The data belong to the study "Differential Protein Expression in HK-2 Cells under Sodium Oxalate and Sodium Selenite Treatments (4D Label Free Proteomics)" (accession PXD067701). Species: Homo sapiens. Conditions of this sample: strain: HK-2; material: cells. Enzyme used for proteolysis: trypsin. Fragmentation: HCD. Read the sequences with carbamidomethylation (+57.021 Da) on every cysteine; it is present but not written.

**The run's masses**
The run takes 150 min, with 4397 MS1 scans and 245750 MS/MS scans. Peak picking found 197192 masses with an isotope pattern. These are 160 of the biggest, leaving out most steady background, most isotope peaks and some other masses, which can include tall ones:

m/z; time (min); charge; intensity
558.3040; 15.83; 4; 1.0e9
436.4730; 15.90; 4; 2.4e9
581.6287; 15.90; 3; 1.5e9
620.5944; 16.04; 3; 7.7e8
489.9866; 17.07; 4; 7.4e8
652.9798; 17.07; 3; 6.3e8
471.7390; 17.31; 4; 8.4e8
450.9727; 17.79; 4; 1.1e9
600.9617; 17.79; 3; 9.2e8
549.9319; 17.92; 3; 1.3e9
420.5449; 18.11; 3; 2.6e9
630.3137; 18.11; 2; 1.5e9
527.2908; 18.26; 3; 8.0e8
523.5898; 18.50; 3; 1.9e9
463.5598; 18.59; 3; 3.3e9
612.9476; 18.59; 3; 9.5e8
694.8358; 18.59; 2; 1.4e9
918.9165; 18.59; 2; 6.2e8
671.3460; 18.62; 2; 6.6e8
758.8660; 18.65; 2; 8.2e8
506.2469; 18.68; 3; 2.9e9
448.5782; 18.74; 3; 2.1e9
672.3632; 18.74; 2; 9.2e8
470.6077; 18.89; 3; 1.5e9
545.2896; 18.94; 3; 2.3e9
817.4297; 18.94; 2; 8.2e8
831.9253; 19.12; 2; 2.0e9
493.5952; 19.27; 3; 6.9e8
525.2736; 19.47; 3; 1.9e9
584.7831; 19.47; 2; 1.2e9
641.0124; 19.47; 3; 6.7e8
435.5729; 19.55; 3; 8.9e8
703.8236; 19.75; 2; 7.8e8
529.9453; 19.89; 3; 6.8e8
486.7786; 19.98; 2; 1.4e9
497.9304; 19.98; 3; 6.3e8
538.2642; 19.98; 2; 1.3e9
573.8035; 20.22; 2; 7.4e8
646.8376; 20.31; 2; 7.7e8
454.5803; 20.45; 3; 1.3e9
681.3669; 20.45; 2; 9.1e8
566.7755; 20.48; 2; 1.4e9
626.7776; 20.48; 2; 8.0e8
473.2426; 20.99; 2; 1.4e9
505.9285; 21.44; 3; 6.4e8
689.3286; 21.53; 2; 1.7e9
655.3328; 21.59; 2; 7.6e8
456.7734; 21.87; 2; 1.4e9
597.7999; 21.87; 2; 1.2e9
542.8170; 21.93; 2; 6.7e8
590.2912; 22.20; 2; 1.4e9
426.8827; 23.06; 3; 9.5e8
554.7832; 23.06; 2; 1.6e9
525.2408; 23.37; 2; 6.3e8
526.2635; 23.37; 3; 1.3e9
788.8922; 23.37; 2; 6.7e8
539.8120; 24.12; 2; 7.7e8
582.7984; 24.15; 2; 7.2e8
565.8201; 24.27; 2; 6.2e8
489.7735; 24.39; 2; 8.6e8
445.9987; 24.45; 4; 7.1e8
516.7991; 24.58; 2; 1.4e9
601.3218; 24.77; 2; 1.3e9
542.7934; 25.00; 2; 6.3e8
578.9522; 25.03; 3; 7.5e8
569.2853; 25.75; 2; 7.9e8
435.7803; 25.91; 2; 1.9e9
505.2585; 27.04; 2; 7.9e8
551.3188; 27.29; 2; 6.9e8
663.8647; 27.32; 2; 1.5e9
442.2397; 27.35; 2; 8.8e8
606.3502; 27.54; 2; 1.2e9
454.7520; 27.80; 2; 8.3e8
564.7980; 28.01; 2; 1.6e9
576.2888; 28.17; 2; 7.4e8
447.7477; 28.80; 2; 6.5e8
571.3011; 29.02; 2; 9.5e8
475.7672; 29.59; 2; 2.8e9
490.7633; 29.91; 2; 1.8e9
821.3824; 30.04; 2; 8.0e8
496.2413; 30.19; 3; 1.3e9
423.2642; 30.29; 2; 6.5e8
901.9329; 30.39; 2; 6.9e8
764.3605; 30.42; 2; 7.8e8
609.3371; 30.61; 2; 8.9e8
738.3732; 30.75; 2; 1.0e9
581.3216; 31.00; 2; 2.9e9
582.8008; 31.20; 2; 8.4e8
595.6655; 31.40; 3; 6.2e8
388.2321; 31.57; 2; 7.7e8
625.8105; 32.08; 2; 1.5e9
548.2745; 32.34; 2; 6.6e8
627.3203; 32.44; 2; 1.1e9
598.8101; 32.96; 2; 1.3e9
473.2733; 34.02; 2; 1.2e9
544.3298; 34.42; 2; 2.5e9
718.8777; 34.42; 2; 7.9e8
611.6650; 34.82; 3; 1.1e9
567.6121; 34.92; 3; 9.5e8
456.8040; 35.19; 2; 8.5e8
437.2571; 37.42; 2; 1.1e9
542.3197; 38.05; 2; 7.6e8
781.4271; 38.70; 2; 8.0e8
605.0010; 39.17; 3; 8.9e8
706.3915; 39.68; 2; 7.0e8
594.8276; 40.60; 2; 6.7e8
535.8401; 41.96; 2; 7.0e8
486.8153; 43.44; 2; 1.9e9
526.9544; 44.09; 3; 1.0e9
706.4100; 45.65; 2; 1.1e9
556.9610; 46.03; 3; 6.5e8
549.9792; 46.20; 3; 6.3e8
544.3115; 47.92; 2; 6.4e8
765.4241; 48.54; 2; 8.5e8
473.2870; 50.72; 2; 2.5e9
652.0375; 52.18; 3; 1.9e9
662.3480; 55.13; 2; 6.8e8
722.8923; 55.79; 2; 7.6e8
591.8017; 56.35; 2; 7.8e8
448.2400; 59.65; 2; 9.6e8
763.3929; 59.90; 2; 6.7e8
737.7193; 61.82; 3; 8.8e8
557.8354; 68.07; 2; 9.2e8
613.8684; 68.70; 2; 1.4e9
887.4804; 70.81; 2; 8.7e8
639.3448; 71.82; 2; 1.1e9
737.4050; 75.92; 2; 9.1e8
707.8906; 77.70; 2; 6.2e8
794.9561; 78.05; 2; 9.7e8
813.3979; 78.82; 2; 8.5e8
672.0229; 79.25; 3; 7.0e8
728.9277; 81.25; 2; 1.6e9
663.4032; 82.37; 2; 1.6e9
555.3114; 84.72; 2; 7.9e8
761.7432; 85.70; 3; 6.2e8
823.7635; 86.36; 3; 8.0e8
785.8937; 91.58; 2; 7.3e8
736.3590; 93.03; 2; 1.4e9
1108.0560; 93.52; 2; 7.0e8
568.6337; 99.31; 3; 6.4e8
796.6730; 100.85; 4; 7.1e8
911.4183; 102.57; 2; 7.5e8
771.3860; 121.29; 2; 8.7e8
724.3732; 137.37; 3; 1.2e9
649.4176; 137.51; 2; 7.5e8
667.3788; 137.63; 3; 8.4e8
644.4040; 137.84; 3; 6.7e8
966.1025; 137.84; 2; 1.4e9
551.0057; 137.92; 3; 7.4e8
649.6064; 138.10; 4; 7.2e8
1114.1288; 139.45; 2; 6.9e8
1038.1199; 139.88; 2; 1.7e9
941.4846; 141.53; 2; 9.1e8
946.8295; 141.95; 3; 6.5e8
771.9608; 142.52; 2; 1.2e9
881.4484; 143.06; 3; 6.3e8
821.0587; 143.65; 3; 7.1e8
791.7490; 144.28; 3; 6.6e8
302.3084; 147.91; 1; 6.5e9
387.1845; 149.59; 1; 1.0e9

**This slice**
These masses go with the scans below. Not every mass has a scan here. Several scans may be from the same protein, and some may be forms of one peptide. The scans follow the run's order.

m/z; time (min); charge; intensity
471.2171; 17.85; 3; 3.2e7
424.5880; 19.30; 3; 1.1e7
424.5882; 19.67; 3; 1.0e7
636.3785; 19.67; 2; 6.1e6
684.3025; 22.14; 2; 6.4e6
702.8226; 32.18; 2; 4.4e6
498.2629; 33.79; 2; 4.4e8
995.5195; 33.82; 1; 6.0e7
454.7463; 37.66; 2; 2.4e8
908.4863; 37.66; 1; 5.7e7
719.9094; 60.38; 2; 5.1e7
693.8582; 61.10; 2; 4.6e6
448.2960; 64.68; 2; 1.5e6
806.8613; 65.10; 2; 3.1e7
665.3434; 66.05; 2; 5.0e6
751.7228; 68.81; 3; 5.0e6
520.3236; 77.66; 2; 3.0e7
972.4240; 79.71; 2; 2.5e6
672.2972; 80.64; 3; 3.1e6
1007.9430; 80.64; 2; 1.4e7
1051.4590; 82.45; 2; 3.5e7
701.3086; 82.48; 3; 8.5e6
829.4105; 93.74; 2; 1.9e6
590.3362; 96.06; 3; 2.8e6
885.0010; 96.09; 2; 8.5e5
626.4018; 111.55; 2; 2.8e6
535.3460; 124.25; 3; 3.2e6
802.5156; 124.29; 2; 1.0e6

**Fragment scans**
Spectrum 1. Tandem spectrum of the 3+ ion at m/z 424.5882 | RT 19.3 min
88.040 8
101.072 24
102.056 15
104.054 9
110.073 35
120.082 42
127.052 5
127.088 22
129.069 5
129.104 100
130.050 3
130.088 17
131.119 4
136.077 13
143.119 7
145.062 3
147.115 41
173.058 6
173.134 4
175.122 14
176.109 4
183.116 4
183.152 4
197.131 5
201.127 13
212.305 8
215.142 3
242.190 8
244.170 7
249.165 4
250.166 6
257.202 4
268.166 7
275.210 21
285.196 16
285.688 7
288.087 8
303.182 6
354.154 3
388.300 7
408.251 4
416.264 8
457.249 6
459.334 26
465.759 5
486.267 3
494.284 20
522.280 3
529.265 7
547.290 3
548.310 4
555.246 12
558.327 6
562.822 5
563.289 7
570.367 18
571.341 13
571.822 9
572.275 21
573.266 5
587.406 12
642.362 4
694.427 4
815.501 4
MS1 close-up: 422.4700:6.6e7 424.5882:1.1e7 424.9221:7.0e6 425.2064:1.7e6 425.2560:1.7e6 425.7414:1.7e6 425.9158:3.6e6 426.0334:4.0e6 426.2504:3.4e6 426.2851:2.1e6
Best candidate: (+43.01)-LKGDDLQAIKK
Estimated confidence: fair, 80%
From: Heterogeneous nuclear ribonucleoproteins C1/C2 (HNRNPC, P07910), if the peptide is right
Labelled peaks: imm(D) 88.04 | imm(Q) 101.07 | a1 129.10 | y1-NH3 130.09 | internal-GD-CO 145.06 | y1 147.12 | internal-GD 173.06 | internal-IK 242.19 | a2 257.20 | b2-NH3 268.17 | y2 275.21 | b2 285.20 | y5-NH3²⁺ 285.69 | internal-GDD 288.09 | y3 388.30 | y7²⁺ 408.25 | b4 457.25 | y4 459.33 | y8²⁺ 465.76 | y9²⁺ 494.28 | b5-NH3 555.25 | y10²⁺ 558.33 | y5-NH3 570.37 | b5 572.28 | y7 815.50

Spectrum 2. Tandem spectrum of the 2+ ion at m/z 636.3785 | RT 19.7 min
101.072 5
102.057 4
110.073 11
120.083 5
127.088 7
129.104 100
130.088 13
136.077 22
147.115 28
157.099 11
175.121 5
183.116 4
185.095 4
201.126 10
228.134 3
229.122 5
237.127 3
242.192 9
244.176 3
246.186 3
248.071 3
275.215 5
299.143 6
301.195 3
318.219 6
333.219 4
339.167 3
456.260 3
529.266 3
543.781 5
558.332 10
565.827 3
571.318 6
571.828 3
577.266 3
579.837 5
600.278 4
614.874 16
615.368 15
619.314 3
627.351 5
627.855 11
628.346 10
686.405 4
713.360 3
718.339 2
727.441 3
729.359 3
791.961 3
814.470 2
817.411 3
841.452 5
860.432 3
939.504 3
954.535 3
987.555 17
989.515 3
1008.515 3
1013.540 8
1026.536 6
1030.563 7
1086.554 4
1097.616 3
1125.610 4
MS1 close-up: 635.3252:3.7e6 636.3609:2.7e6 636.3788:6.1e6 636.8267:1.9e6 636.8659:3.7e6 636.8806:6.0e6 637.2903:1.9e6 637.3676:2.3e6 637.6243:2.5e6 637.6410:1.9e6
Best candidate: LKGDDLQAIK(+43.01)K
Estimated confidence: good, 90%
From: Heterogeneous nuclear ribonucleoproteins C1/C2 (HNRNPC, P07910)
Labelled peaks: imm(Q) 101.07 | y1-H2O 129.10 | y1-NH3 130.09 | y1 147.12 | b2 242.19 | y2-NH3 301.20 | y2 318.22 | b5 529.27 | y10-NH3²⁺ 571.32 | y10²⁺ 579.84 | parent-NH3²⁺ 627.86 | b8 841.45 | b9 954.54 | y9-NH3 1013.54 | y9 1030.56

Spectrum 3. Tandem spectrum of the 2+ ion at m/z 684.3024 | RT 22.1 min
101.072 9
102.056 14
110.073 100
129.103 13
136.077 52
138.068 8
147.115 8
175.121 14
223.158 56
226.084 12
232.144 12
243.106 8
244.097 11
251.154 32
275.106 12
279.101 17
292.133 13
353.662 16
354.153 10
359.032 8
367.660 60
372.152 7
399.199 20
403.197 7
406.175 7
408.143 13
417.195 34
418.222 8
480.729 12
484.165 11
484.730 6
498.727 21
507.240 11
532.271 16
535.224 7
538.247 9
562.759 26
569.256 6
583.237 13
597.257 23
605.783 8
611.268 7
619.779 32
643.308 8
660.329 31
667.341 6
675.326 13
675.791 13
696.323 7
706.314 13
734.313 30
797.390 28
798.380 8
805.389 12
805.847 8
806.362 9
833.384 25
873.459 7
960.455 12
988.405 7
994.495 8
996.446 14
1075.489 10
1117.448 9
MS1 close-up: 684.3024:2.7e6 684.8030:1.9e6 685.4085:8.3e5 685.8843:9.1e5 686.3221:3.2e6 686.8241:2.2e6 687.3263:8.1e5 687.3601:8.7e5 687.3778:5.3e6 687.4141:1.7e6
Best candidate: (+42.01)-SYDYHQNWGR
Estimated confidence: firm, 99%
From: ATP-dependent DNA/RNA helicase DHX36 (DHX36, Q9H2U1)
Labelled peaks: imm(Q) 101.07 | a1 102.06 | imm(H) 110.07 | imm(Y) 136.08 | y1 175.12 | y2 232.14 | b2-H2O 275.11 | y6²⁺ 399.20 | b3 408.14 | y3 418.22 | y7²⁺ 480.73 | y4 532.27 | y8²⁺ 538.25 | y9-NH3²⁺ 611.27 | y9²⁺ 619.78 | y5-NH3 643.31 | y5 660.33 | parent-NH3²⁺ 675.79 | y6 797.39 | y7 960.46 | y8 1075.49

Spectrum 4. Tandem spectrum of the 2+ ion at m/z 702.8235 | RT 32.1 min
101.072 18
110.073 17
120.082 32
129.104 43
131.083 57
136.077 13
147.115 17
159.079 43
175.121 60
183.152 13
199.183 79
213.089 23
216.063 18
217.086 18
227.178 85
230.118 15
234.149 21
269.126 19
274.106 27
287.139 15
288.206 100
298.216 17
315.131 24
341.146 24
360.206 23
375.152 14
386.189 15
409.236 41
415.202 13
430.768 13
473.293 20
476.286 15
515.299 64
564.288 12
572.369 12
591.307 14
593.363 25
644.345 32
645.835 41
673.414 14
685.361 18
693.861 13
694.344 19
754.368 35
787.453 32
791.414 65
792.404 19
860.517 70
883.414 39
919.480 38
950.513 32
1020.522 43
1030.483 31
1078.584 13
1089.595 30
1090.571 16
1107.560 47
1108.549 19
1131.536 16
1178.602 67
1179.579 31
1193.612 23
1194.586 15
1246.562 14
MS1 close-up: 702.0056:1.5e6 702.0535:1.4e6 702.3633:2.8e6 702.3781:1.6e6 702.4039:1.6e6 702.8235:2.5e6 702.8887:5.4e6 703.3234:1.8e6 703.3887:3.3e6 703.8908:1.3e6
Best candidate: TGDTFTYEDVEK
Estimated confidence: fair, 75%
From: Extracellular matrix organizing protein FRAS1 (FRAS1, Q86XX4), if the peptide is right
Labelled peaks: imm(F) 120.08 | y1-H2O 129.10 | a2 131.08 | imm(Y) 136.08 | y1 147.12 | b2 159.08 | b3 274.11 | b4 375.15 | y7 883.41 | y8 1030.48 | y9 1131.54 | y10 1246.56

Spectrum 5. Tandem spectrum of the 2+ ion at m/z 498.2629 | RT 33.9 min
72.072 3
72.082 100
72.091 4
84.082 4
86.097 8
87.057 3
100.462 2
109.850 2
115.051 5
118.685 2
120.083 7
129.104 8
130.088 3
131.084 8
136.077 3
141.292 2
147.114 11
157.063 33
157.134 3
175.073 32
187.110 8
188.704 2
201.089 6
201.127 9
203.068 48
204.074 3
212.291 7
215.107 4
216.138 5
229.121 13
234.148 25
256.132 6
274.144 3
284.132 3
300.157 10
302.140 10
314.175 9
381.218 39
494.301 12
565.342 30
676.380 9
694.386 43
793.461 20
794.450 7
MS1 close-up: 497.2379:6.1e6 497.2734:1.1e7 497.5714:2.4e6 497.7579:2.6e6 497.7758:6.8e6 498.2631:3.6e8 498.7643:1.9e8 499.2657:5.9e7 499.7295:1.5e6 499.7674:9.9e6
Best candidate: SDVEAIFSK
Estimated confidence: firm, 99%
From: Heterogeneous nuclear ribonucleoproteins C1/C2 (HNRNPC, P07910) (or a close relative)
Labelled peaks: imm(V) 72.08 | imm(K-NH3) 84.08 | imm(L/I) 86.10 | imm(F) 120.08 | y1-H2O 129.10 | y1-NH3 130.09 | y1 147.11 | a2 175.07 | internal-DV-CO 187.11 | internal-EA 201.09 | internal-VE-CO 201.13 | b2 203.07 | internal-DV 215.11 | y2-H2O 216.14 | internal-VE 229.12 | y2 234.15 | a3 274.14 | internal-VEA 300.16 | b3 302.14 | internal-EAI 314.18 | y3 381.22 | y4 494.30 | y5 565.34 | y6-H2O 676.38 | y6 694.39 | y7 793.46

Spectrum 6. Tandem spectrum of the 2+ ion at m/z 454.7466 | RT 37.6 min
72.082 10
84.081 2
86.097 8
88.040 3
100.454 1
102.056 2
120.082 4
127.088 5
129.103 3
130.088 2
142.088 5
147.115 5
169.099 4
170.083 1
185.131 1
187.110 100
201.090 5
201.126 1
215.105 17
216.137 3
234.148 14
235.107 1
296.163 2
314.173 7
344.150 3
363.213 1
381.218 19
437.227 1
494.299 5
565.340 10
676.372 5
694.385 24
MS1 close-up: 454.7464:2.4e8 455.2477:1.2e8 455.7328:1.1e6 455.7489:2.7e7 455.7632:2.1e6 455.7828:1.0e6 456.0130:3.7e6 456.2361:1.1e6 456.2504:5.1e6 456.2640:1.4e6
Relative to scan 5, the neutral mass is about 87.03 Da lighter. Shared peaks include that scan's y1, y2, y3, y4, y5 and y6. Shifted by that mass: scan 5's b3 to 215.11 (b2 here).
Best candidate: DVEAIFSK
Estimated confidence: firm, 99%
From: Heterogeneous nuclear ribonucleoproteins C1/C2 (HNRNPC, P07910) (or a close relative)
Labelled peaks: imm(V) 72.08 | imm(K-NH3) 84.08 | imm(L/I) 86.10 | a1 88.04 | imm(E) 102.06 | imm(F) 120.08 | y1-H2O 129.10 | y1-NH3 130.09 | y1 147.12 | internal-AI 185.13 | a2 187.11 | internal-EA 201.09 | b2 215.11 | y2-H2O 216.14 | y2 234.15 | internal-EAI-H2O 296.16 | internal-EAI 314.17 | b3 344.15 | y3 381.22 | y4 494.30 | y5 565.34 | y6-H2O 676.37 | y6 694.39

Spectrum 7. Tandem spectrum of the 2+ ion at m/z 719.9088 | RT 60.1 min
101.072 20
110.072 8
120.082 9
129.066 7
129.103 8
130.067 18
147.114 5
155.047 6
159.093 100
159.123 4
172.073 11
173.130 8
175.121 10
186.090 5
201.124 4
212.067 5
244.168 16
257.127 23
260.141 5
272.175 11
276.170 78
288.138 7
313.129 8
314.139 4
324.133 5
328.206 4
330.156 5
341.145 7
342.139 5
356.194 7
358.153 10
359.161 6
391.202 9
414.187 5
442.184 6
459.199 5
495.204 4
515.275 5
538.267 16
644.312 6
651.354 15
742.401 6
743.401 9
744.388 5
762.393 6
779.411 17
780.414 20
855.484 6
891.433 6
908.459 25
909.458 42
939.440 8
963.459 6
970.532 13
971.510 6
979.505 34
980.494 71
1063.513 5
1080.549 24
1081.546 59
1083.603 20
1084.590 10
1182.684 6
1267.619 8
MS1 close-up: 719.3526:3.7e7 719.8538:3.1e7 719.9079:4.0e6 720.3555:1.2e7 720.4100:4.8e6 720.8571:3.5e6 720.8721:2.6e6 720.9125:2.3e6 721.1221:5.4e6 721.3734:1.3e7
Best candidate: AGQVLDINLAAEPK
Estimated confidence: good, 90%
From: Heterogeneous nuclear ribonucleoproteins C1/C2 (HNRNPC, P07910)
Labelled peaks: a2 101.07 | b2 129.07 | y1-H2O 129.10 | y1 147.11 | y2 244.17 | b3 257.13 | b4 356.19 | y5 515.28 | y7 742.40 | y8 855.48 | y9 970.53 | y10 1083.60 | y11 1182.68

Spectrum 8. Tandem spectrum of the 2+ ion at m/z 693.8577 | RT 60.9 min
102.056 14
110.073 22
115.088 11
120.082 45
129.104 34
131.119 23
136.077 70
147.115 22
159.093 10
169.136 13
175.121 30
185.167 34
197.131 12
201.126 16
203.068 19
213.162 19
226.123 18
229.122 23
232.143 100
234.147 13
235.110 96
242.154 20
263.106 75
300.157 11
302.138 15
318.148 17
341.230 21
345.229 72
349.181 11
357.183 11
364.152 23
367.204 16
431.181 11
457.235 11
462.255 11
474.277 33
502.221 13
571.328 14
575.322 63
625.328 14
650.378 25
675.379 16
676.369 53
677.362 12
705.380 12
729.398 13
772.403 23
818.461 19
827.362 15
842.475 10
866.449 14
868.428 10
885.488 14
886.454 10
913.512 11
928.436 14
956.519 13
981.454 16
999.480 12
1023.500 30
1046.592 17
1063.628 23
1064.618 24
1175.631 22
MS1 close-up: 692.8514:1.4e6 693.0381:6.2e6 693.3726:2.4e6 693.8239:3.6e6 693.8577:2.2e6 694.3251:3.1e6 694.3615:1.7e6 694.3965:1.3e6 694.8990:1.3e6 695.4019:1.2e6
Relative to scan 5, the neutral mass is about 391.19 Da heavier. The peaks in common include that scan's b2, b3 and y1. Moved by the same mass: scan 5's y2 to 625.33 (y5 here), y3 to 772.40 (y6 here), y4 to 885.49 (y7 here), y5 to 956.52 (y8 here).
Best candidate: SDVEAIFSK(+43.01)YGK
Estimated confidence: fair, 75%
From: Heterogeneous nuclear ribonucleoproteins C1/C2 (HNRNPC, P07910) (or a close relative), if the peptide is right
Labelled peaks: imm(E) 102.06 | imm(F) 120.08 | y1-H2O 129.10 | imm(Y) 136.08 | y1 147.12 | b2 203.07 | b3 302.14 | y3 367.20 | b4 431.18 | b5 502.22 | y5 625.33 | y6 772.40 | y7 885.49 | y8 956.52

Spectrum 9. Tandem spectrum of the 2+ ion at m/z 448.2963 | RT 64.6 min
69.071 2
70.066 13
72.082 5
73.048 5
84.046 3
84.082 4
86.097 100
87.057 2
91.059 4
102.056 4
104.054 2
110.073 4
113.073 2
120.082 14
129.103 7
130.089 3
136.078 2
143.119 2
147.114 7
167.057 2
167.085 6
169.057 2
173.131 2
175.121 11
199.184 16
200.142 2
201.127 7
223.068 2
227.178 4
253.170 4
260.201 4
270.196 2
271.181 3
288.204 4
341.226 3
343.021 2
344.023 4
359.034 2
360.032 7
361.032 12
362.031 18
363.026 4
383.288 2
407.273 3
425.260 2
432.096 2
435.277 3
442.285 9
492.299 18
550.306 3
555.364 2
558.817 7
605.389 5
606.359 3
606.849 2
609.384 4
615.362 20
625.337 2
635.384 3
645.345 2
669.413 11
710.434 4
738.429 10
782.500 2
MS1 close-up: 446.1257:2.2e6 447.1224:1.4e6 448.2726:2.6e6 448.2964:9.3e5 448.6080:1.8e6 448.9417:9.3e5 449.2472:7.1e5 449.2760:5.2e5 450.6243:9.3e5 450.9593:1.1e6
Best candidate: LLNLPGIR
Estimated confidence: good, 85%
From: Vesicle transport protein GOT1B (GOLT1B, Q9Y3E0)
Labelled peaks: imm(P) 70.07 | imm(L/I) 86.10 | imm(N) 87.06 | y1 175.12 | a2 199.18 | b2 227.18 | y2-H2O 270.20 | y2-NH3 271.18 | y2 288.20 | b3 341.23 | y4-NH3 425.26 | y4 442.29 | y5 555.36 | y6 669.41 | y7 782.50

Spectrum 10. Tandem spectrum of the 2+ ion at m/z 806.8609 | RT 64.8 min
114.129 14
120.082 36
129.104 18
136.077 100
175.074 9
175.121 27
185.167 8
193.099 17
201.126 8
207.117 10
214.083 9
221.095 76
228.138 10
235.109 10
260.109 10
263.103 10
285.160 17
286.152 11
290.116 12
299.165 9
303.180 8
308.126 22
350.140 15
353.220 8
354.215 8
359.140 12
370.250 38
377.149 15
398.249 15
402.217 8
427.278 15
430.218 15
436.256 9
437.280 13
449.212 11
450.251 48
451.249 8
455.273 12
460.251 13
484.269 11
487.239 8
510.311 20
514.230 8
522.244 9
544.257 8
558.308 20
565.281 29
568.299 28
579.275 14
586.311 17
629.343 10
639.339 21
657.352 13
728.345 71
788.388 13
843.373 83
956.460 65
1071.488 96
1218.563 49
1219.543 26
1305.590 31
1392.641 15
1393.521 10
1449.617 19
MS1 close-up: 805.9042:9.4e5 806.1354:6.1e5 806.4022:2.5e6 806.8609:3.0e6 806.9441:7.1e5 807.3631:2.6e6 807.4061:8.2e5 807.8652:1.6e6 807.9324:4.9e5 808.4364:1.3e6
Best candidate: YGSSFDLDYDFQR
Estimated confidence: firm, 99%
From: a variant or close relative of Heterogeneous nuclear ribonucleoproteins C1/C2 (HNRNPC, P07910)
Labelled peaks: imm(F) 120.08 | imm(Y) 136.08 | internal-SS 175.07 | y1 175.12 | a2 193.10 | internal-SF-CO 207.12 | b2 221.10 | internal-SF 235.11 | y2-NH3 286.15 | b3-H2O 290.12 | y2 303.18 | b3 308.13 | internal-SFD 350.14 | b4-H2O 377.15 | y3 450.25 | y4 565.28 | y5 728.35 | y6 843.37 | y7 956.46 | y8 1071.49 | y9 1218.56 | y10 1305.59

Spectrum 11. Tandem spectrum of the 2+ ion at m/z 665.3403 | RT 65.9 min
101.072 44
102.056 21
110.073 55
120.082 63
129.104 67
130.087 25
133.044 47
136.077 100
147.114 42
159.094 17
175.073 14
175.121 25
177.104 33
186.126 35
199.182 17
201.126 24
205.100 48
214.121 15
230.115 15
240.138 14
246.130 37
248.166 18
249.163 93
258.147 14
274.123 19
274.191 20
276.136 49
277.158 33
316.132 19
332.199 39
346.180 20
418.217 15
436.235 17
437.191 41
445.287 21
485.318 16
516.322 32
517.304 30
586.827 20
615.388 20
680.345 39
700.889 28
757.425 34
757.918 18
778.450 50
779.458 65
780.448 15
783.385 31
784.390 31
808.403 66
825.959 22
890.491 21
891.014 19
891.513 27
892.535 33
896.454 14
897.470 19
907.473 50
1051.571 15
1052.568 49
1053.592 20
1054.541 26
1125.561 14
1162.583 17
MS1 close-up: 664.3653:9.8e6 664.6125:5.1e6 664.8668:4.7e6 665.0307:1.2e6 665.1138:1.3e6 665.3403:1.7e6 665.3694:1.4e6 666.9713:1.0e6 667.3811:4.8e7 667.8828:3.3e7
Best candidate: GFAFVQYVNER
Estimated confidence: firm, 99%
From: Heterogeneous nuclear ribonucleoproteins C1/C2 (HNRNPC, P07910)
Labelled peaks: imm(Q) 101.07 | imm(E) 102.06 | imm(F) 120.08 | imm(Y) 136.08 | y1 175.12 | a2 177.10 | b2 205.10 | b3 276.14 | y5 680.35 | y6 808.40 | y7 907.47 | y8 1054.54

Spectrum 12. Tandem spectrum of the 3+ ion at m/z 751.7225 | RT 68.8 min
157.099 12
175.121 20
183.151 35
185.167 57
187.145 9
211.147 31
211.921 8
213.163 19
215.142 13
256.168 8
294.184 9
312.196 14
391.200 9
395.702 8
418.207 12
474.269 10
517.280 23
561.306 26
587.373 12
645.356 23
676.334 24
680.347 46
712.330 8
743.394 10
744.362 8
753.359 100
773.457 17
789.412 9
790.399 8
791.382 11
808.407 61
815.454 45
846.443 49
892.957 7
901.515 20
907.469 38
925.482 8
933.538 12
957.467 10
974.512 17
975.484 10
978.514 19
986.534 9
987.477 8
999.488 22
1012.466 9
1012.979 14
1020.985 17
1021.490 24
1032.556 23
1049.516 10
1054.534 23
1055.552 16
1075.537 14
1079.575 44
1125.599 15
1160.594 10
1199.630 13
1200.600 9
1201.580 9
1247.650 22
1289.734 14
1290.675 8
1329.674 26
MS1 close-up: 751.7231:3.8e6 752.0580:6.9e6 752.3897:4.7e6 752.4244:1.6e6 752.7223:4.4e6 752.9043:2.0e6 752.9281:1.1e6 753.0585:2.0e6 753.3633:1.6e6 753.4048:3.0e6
Against scan 11, this peptide measures about 923.48 Da heavier. Recurring here: that scan's y1, y5, y6, y7 and y8. Shifted by that mass: scan 11's b3 to 1199.63 (b11 here).
Best candidate: (+43.01)-IVGCSVHKGFAFVQYVNER
Estimated confidence: tentative, 55%
Lower-ranked matches: IVGCSVHK(+43.01)GFAFVQYVNER (speculative, 30%)
The fragments leave the site open.
From: Heterogeneous nuclear ribonucleoproteins C1/C2 (HNRNPC, P07910)
Labelled peaks under the best match: b1 157.10 | y1 175.12 | b2 256.17 | internal-VQY 391.20 | y6-H2O²⁺ 395.70 | y3 418.21 | y4 517.28 | y5 680.35 | y13-NH3²⁺ 789.41 | y6-H2O 790.40 | y6-NH3 791.38 | y6 808.41 | y7 907.47 | b17²⁺ 975.48 | y17²⁺ 999.49 | y8 1054.53 | y9 1125.60 | b11 1199.63 | y11 1329.67

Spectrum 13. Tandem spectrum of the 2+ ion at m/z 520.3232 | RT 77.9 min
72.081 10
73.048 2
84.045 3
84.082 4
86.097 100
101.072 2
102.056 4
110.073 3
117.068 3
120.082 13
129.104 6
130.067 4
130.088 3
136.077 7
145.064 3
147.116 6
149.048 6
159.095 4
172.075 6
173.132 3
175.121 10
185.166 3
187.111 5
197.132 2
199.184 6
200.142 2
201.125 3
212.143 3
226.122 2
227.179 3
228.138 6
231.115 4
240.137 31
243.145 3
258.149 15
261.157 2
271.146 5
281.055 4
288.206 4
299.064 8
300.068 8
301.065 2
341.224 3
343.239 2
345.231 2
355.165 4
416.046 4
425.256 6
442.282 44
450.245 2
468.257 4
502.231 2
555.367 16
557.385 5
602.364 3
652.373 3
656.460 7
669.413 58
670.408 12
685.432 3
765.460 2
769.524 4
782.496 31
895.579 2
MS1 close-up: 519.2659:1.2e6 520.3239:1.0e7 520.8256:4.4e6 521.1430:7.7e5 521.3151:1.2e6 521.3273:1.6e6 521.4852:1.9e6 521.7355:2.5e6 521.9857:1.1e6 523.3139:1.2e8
Against scan 9, the neutral mass is about 144.05 Da heavier. Shared peaks include that scan's y1, y2, y4, y5, y6 and y7.
Best candidate: GSLLNLPGIR
Estimated confidence: firm, 99%
From: Vesicle transport protein GOT1B (GOLT1B, Q9Y3E0)
Labelled peaks: imm(L/I) 86.10 | a2 117.07 | b2 145.06 | internal-SL-CO 173.13 | y1 175.12 | internal-LL-CO 199.18 | internal-LN-CO 200.14 | internal-SL 201.13 | internal-LL 227.18 | internal-LN 228.14 | b3-H2O 240.14 | b3 258.15 | y2 288.21 | internal-LLN 341.22 | y3 345.23 | y4-NH3 425.26 | y4 442.28 | b5-NH3 468.26 | y5 555.37 | y6 669.41 | y7-NH3 765.46 | y7 782.50 | y8 895.58

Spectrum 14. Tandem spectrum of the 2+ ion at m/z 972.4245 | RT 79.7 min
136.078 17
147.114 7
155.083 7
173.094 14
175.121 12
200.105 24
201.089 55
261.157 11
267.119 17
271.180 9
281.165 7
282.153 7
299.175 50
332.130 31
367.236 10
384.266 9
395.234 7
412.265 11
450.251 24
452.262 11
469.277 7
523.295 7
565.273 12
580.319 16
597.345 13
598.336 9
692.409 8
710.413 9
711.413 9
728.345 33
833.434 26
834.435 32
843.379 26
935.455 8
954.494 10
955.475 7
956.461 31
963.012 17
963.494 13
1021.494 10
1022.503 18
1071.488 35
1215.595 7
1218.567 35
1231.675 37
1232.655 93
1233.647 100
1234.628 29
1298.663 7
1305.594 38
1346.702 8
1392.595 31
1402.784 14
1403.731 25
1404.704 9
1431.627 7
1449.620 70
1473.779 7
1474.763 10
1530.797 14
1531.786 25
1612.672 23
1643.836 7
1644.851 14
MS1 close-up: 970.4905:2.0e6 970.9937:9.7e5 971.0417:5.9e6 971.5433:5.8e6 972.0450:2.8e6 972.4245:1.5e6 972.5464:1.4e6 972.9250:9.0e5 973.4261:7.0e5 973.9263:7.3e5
Compared with scan 10, this peptide measures about 331.13 Da heavier. The peaks in common include that scan's y3, y4, y5, y6, y7, y8, y9 and y10.
Best candidate: AEMYGSSFDLDYDFQR
Estimated confidence: firm, 99%
From: a variant or close relative of Heterogeneous nuclear ribonucleoproteins C1/C2 (HNRNPC, P07910)
Labelled peaks: imm(Y) 136.08 | a2 173.09 | y1 175.12 | b2 201.09 | b3 332.13 | y3 450.25 | y4 565.27 | y5 728.35 | y6 843.38 | y7 956.46 | y8 1071.49 | y9 1218.57 | y10 1305.59 | y11 1392.60 | y12-H2O 1431.63 | y12 1449.62

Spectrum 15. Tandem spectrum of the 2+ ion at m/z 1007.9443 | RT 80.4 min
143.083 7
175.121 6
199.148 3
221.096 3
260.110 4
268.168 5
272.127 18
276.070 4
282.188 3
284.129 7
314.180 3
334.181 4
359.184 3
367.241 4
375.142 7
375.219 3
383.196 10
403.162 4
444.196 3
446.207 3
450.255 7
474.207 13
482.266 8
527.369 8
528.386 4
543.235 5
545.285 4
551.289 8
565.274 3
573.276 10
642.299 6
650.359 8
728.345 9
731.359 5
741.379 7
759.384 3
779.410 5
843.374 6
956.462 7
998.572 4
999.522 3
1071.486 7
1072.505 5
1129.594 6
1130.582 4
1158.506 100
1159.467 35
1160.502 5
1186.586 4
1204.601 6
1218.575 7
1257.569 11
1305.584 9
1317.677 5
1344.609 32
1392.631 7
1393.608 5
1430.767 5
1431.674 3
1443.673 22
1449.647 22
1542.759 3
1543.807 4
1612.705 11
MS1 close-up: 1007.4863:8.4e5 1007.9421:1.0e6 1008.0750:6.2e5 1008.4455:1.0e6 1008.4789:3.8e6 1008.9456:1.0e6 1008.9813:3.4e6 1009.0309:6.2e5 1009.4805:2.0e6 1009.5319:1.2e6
Compared with scan 14, this peptide measures about 71.04 Da heavier. Recurring here: scan 14's y3, y4, y5, y6, y7, y8, y10 and y12. Moved by the same mass: that scan's b2 to 272.13 (b3 here), b3 to 403.16 (b4 here).
Best candidate: AAEMYGSSFDLDYDFQR
Estimated confidence: firm, 99%
From: a variant or close relative of Heterogeneous nuclear ribonucleoproteins C1/C2 (HNRNPC, P07910)
Labelled peaks: b2 143.08 | y1 175.12 | b3 272.13 | b4 403.16 | y3 450.26 | y4 565.27 | y5 728.35 | y6 843.37 | y7 956.46 | y8 1071.49 | y10 1305.58 | y11 1392.63 | y12 1449.65 | y13 1612.71

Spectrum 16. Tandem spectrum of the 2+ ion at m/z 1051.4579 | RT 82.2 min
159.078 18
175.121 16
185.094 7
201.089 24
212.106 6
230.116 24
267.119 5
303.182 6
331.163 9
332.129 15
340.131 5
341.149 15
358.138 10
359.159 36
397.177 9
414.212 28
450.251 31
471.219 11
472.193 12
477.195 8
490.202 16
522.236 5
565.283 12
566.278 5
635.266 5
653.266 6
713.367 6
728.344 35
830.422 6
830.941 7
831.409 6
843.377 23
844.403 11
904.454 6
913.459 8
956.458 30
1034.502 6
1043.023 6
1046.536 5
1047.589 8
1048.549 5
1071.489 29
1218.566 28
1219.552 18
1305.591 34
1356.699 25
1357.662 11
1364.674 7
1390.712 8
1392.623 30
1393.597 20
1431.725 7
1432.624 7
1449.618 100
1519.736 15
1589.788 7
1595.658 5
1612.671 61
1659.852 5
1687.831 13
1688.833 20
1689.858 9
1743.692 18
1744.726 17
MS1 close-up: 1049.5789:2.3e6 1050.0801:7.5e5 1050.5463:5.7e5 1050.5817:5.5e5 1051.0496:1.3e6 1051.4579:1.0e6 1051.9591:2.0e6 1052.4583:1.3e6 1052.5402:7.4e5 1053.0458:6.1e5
Against scan 15, this peptide measures about 87.03 Da heavier. The peaks in common include scan 15's y3, y4, y5, y6, y7, y8, y10 and y11. Moved by the same mass: that scan's b2 to 230.12 (b3 here), b3 to 359.16 (b4 here), b4 to 490.20 (b5 here).
Best candidate: SAAEMYGSSFDLDYDFQR
Estimated confidence: firm, 99%
From: a variant or close relative of Heterogeneous nuclear ribonucleoproteins C1/C2 (HNRNPC, P07910)
Labelled peaks: b2 159.08 | y1 175.12 | internal-AE 201.09 | b3-H2O 212.11 | b3 230.12 | y2 303.18 | a4 331.16 | internal-AEM 332.13 | b4-H2O 341.15 | b4 359.16 | y3 450.25 | b5-H2O 472.19 | b5 490.20 | y4 565.28 | b6 653.27 | y5 728.34 | y6 843.38 | y7 956.46 | y8 1071.49 | y9 1218.57 | y10 1305.59 | y11 1392.62 | y12-NH3 1432.62

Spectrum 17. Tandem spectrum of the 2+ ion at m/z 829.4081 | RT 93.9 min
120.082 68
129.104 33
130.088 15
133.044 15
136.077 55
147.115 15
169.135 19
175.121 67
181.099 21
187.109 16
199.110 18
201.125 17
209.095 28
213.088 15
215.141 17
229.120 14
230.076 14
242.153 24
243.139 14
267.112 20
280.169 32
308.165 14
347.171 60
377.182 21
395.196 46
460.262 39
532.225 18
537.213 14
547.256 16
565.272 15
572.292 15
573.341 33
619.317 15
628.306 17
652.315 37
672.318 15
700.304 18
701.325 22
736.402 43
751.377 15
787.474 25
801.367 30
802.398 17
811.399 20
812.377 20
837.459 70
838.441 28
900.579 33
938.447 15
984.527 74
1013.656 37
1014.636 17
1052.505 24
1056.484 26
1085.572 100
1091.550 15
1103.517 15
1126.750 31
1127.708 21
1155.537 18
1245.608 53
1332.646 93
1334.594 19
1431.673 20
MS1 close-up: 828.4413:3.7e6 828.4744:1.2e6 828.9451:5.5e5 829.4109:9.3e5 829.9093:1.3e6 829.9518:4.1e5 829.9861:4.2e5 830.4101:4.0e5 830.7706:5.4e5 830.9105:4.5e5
Best candidate: EPVSCTFTYLLGDR
Estimated confidence: firm, 99%
From: Persulfide dioxygenase ETHE1, mitochondrial (ETHE1, O95571)
Labelled peaks: imm(F) 120.08 | imm(C(cam)) 133.04 | imm(Y) 136.08 | y1 175.12 | internal-VS 187.11 | a2 199.11 | b2-H2O 209.10 | b3-H2O 308.17 | y3 347.17 | b4-H2O 395.20 | y4 460.26 | y5 573.34 | y6 736.40 | y7 837.46 | y8 984.53 | y9 1085.57 | y10 1245.61 | y11 1332.65

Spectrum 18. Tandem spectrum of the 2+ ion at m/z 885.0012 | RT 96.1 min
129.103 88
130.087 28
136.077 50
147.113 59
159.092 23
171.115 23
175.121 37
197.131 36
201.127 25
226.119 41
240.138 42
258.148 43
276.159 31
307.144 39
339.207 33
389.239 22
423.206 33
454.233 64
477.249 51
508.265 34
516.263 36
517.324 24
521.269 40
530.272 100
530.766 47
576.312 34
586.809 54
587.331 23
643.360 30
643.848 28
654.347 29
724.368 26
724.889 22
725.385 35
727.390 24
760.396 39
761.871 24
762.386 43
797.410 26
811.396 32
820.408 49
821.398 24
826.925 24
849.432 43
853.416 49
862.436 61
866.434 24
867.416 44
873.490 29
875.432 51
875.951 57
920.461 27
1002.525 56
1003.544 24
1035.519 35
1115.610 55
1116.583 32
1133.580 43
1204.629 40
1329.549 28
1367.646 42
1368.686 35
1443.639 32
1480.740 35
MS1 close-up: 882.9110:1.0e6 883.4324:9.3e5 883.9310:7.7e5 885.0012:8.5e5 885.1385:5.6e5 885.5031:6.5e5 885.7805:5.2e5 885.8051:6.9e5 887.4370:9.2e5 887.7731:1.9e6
Best candidate: (-17.03)-QKVDSLLENLEKIEK
Estimated confidence: firm, 99%
From: Heterogeneous nuclear ribonucleoproteins C1/C2 (HNRNPC, P07910) (or a close relative)
Labelled peaks: y1-H2O 129.10 | y1-NH3 130.09 | y1 147.11 | b2 240.14 | y2-H2O 258.15 | y2 276.16 | b3 339.21 | y3 389.24 | b4 454.23 | y4 517.32 | b6 654.35 | y7 873.49 | y9 1115.61
Probable second peptide in the scan: ITHSDVAPTHILYAVNASWVGLCK, charge 3, m/z 884.81; its peaks: y2 307.14 | y4 477.25 | y7 849.43 | y8 920.46 | y10 1133.58

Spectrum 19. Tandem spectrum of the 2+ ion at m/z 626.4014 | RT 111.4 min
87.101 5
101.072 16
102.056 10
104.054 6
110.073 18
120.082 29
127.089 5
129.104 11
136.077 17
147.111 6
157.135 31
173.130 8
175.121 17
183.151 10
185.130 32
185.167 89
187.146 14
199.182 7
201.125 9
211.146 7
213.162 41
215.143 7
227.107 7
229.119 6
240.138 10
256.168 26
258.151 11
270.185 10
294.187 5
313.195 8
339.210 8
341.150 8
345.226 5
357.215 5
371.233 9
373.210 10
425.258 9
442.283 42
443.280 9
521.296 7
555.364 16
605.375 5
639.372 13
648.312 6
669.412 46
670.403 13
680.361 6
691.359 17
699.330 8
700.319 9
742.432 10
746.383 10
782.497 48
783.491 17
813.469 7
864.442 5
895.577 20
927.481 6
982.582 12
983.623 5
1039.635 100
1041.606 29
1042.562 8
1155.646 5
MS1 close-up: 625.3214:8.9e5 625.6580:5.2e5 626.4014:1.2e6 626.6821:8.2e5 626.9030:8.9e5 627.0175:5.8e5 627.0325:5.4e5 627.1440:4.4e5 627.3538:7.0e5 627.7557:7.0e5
Relative to scan 13, the neutral mass is about 212.16 Da heavier. The peaks in common include scan 13's y1, y3, y4, y5, y6, y7 and y8. Shifted by that mass: that scan's b2 to 357.22 (b4 here).
Best candidate: VLGSLLNLPGIR
Estimated confidence: firm, 99%
From: Vesicle transport protein GOT1B (GOLT1B, Q9Y3E0)
Labelled peaks: internal-SL-CO 173.13 | y1 175.12 | internal-LP-CO 183.15 | a2 185.17 | internal-SL 201.13 | internal-LP 211.15 | b2 213.16 | b3 270.19 | b4-H2O 339.21 | y3 345.23 | b4 357.22 | internal-LGSL 371.23 | y4-NH3 425.26 | y4 442.28 | y5 555.36 | y6 669.41 | y7 782.50 | y8 895.58 | y10 1039.64

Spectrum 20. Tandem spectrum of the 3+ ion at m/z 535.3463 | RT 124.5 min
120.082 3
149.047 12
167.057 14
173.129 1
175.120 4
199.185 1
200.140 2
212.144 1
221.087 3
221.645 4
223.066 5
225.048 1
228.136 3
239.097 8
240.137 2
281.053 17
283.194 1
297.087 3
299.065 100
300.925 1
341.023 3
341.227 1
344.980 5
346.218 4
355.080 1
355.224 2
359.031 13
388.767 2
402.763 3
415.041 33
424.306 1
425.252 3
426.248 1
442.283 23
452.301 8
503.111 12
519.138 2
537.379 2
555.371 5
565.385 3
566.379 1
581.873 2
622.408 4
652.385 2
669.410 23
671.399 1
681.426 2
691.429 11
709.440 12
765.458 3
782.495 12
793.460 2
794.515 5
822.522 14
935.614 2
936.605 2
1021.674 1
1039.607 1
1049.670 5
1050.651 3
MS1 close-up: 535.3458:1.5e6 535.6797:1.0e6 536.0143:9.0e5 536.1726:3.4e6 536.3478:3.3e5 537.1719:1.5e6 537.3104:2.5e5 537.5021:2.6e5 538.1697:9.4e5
Compared with scan 19, this peptide measures about 352.23 Da heavier. Shared peaks include scan 19's y1, y4, y5, y6 and y7. Shifted by that mass: that scan's b2 to 565.39 (b5 here), b3 to 622.41 (b6 here), b4 to 709.44 (b7 here).
Best candidate: RVPVLGSLLNLPGIR
Estimated confidence: firm, 99%
From: Vesicle transport protein GOT1B (GOLT1B, Q9Y3E0)
Labelled peaks: b2-NH3²⁺ 120.08 | y1 175.12 | y4²⁺ 221.65 | b5²⁺ 283.19 | b7-H2O²⁺ 346.22 | b7²⁺ 355.22 | b8-H2O²⁺ 402.76 | a4 424.31 | y4-NH3 425.25 | y4 442.28 | b4 452.30 | y5 555.37 | b5 565.39 | b11²⁺ 581.87 | b6 622.41 | y6-NH3 652.39 | y6 669.41 | b7-H2O 691.43 | b7 709.44 | y7-NH3 765.46 | y7 782.50 | b8 822.52 | b9 935.61

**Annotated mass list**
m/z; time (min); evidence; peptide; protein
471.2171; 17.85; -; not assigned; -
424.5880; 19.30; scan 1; (+43.01)-LKGDDLQAIKK (uncertain); HNRNPC, if the peptide is right
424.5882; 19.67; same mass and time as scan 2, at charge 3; LKGDDLQAIK(+43.01)K; HNRNPC
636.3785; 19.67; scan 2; LKGDDLQAIK(+43.01)K; HNRNPC
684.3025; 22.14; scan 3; (+42.01)-SYDYHQNWGR; DHX36
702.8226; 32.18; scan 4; TGDTFTYEDVEK (uncertain); FRAS1, if the peptide is right
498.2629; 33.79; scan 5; SDVEAIFSK; HNRNPC (or a close relative)
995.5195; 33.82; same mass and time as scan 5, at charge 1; SDVEAIFSK; HNRNPC (or a close relative)
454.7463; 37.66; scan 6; DVEAIFSK; HNRNPC (or a close relative)
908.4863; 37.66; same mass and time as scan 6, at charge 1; DVEAIFSK; HNRNPC (or a close relative)
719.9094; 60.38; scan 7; AGQVLDINLAAEPK; HNRNPC
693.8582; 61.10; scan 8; SDVEAIFSK(+43.01)YGK (uncertain); HNRNPC (or a close relative), if the peptide is right
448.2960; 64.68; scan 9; LLNLPGIR; GOLT1B
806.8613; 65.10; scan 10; YGSSFDLDYDFQR; a variant or close relative of HNRNPC
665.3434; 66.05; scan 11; GFAFVQYVNER; HNRNPC
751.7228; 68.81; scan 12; (+43.01)-IVGCSVHKGFAFVQYVNER (site uncertain); HNRNPC
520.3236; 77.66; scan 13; GSLLNLPGIR; GOLT1B
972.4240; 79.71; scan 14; AEMYGSSFDLDYDFQR; a variant or close relative of HNRNPC
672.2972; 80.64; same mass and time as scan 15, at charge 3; AAEMYGSSFDLDYDFQR; a variant or close relative of HNRNPC
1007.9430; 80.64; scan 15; AAEMYGSSFDLDYDFQR; a variant or close relative of HNRNPC
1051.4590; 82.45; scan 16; SAAEMYGSSFDLDYDFQR; a variant or close relative of HNRNPC
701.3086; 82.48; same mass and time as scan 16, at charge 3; SAAEMYGSSFDLDYDFQR; a variant or close relative of HNRNPC
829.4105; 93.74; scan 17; EPVSCTFTYLLGDR; ETHE1
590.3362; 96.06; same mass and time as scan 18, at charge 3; (-17.03)-QKVDSLLENLEKIEK; HNRNPC (or a close relative)
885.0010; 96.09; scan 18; (-17.03)-QKVDSLLENLEKIEK; HNRNPC (or a close relative)
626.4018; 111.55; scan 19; VLGSLLNLPGIR; GOLT1B
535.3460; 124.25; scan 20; RVPVLGSLLNLPGIR; GOLT1B
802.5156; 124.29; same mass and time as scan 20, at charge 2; RVPVLGSLLNLPGIR; GOLT1B

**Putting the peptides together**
- Scans 2, 5, 6, 7, 10, 11, 12, 14, 15, 16 and 18: 11 peptides of Heterogeneous nuclear ribonucleoproteins C1/C2 (HNRNPC, P07910) or of its close relatives. Scans 1 and 8 may belong here too.
- Scans 9, 13, 19 and 20: 4 peptides of Vesicle transport protein GOT1B (GOLT1B, Q9Y3E0). These scans cover residues 111-125 of its 138 residues.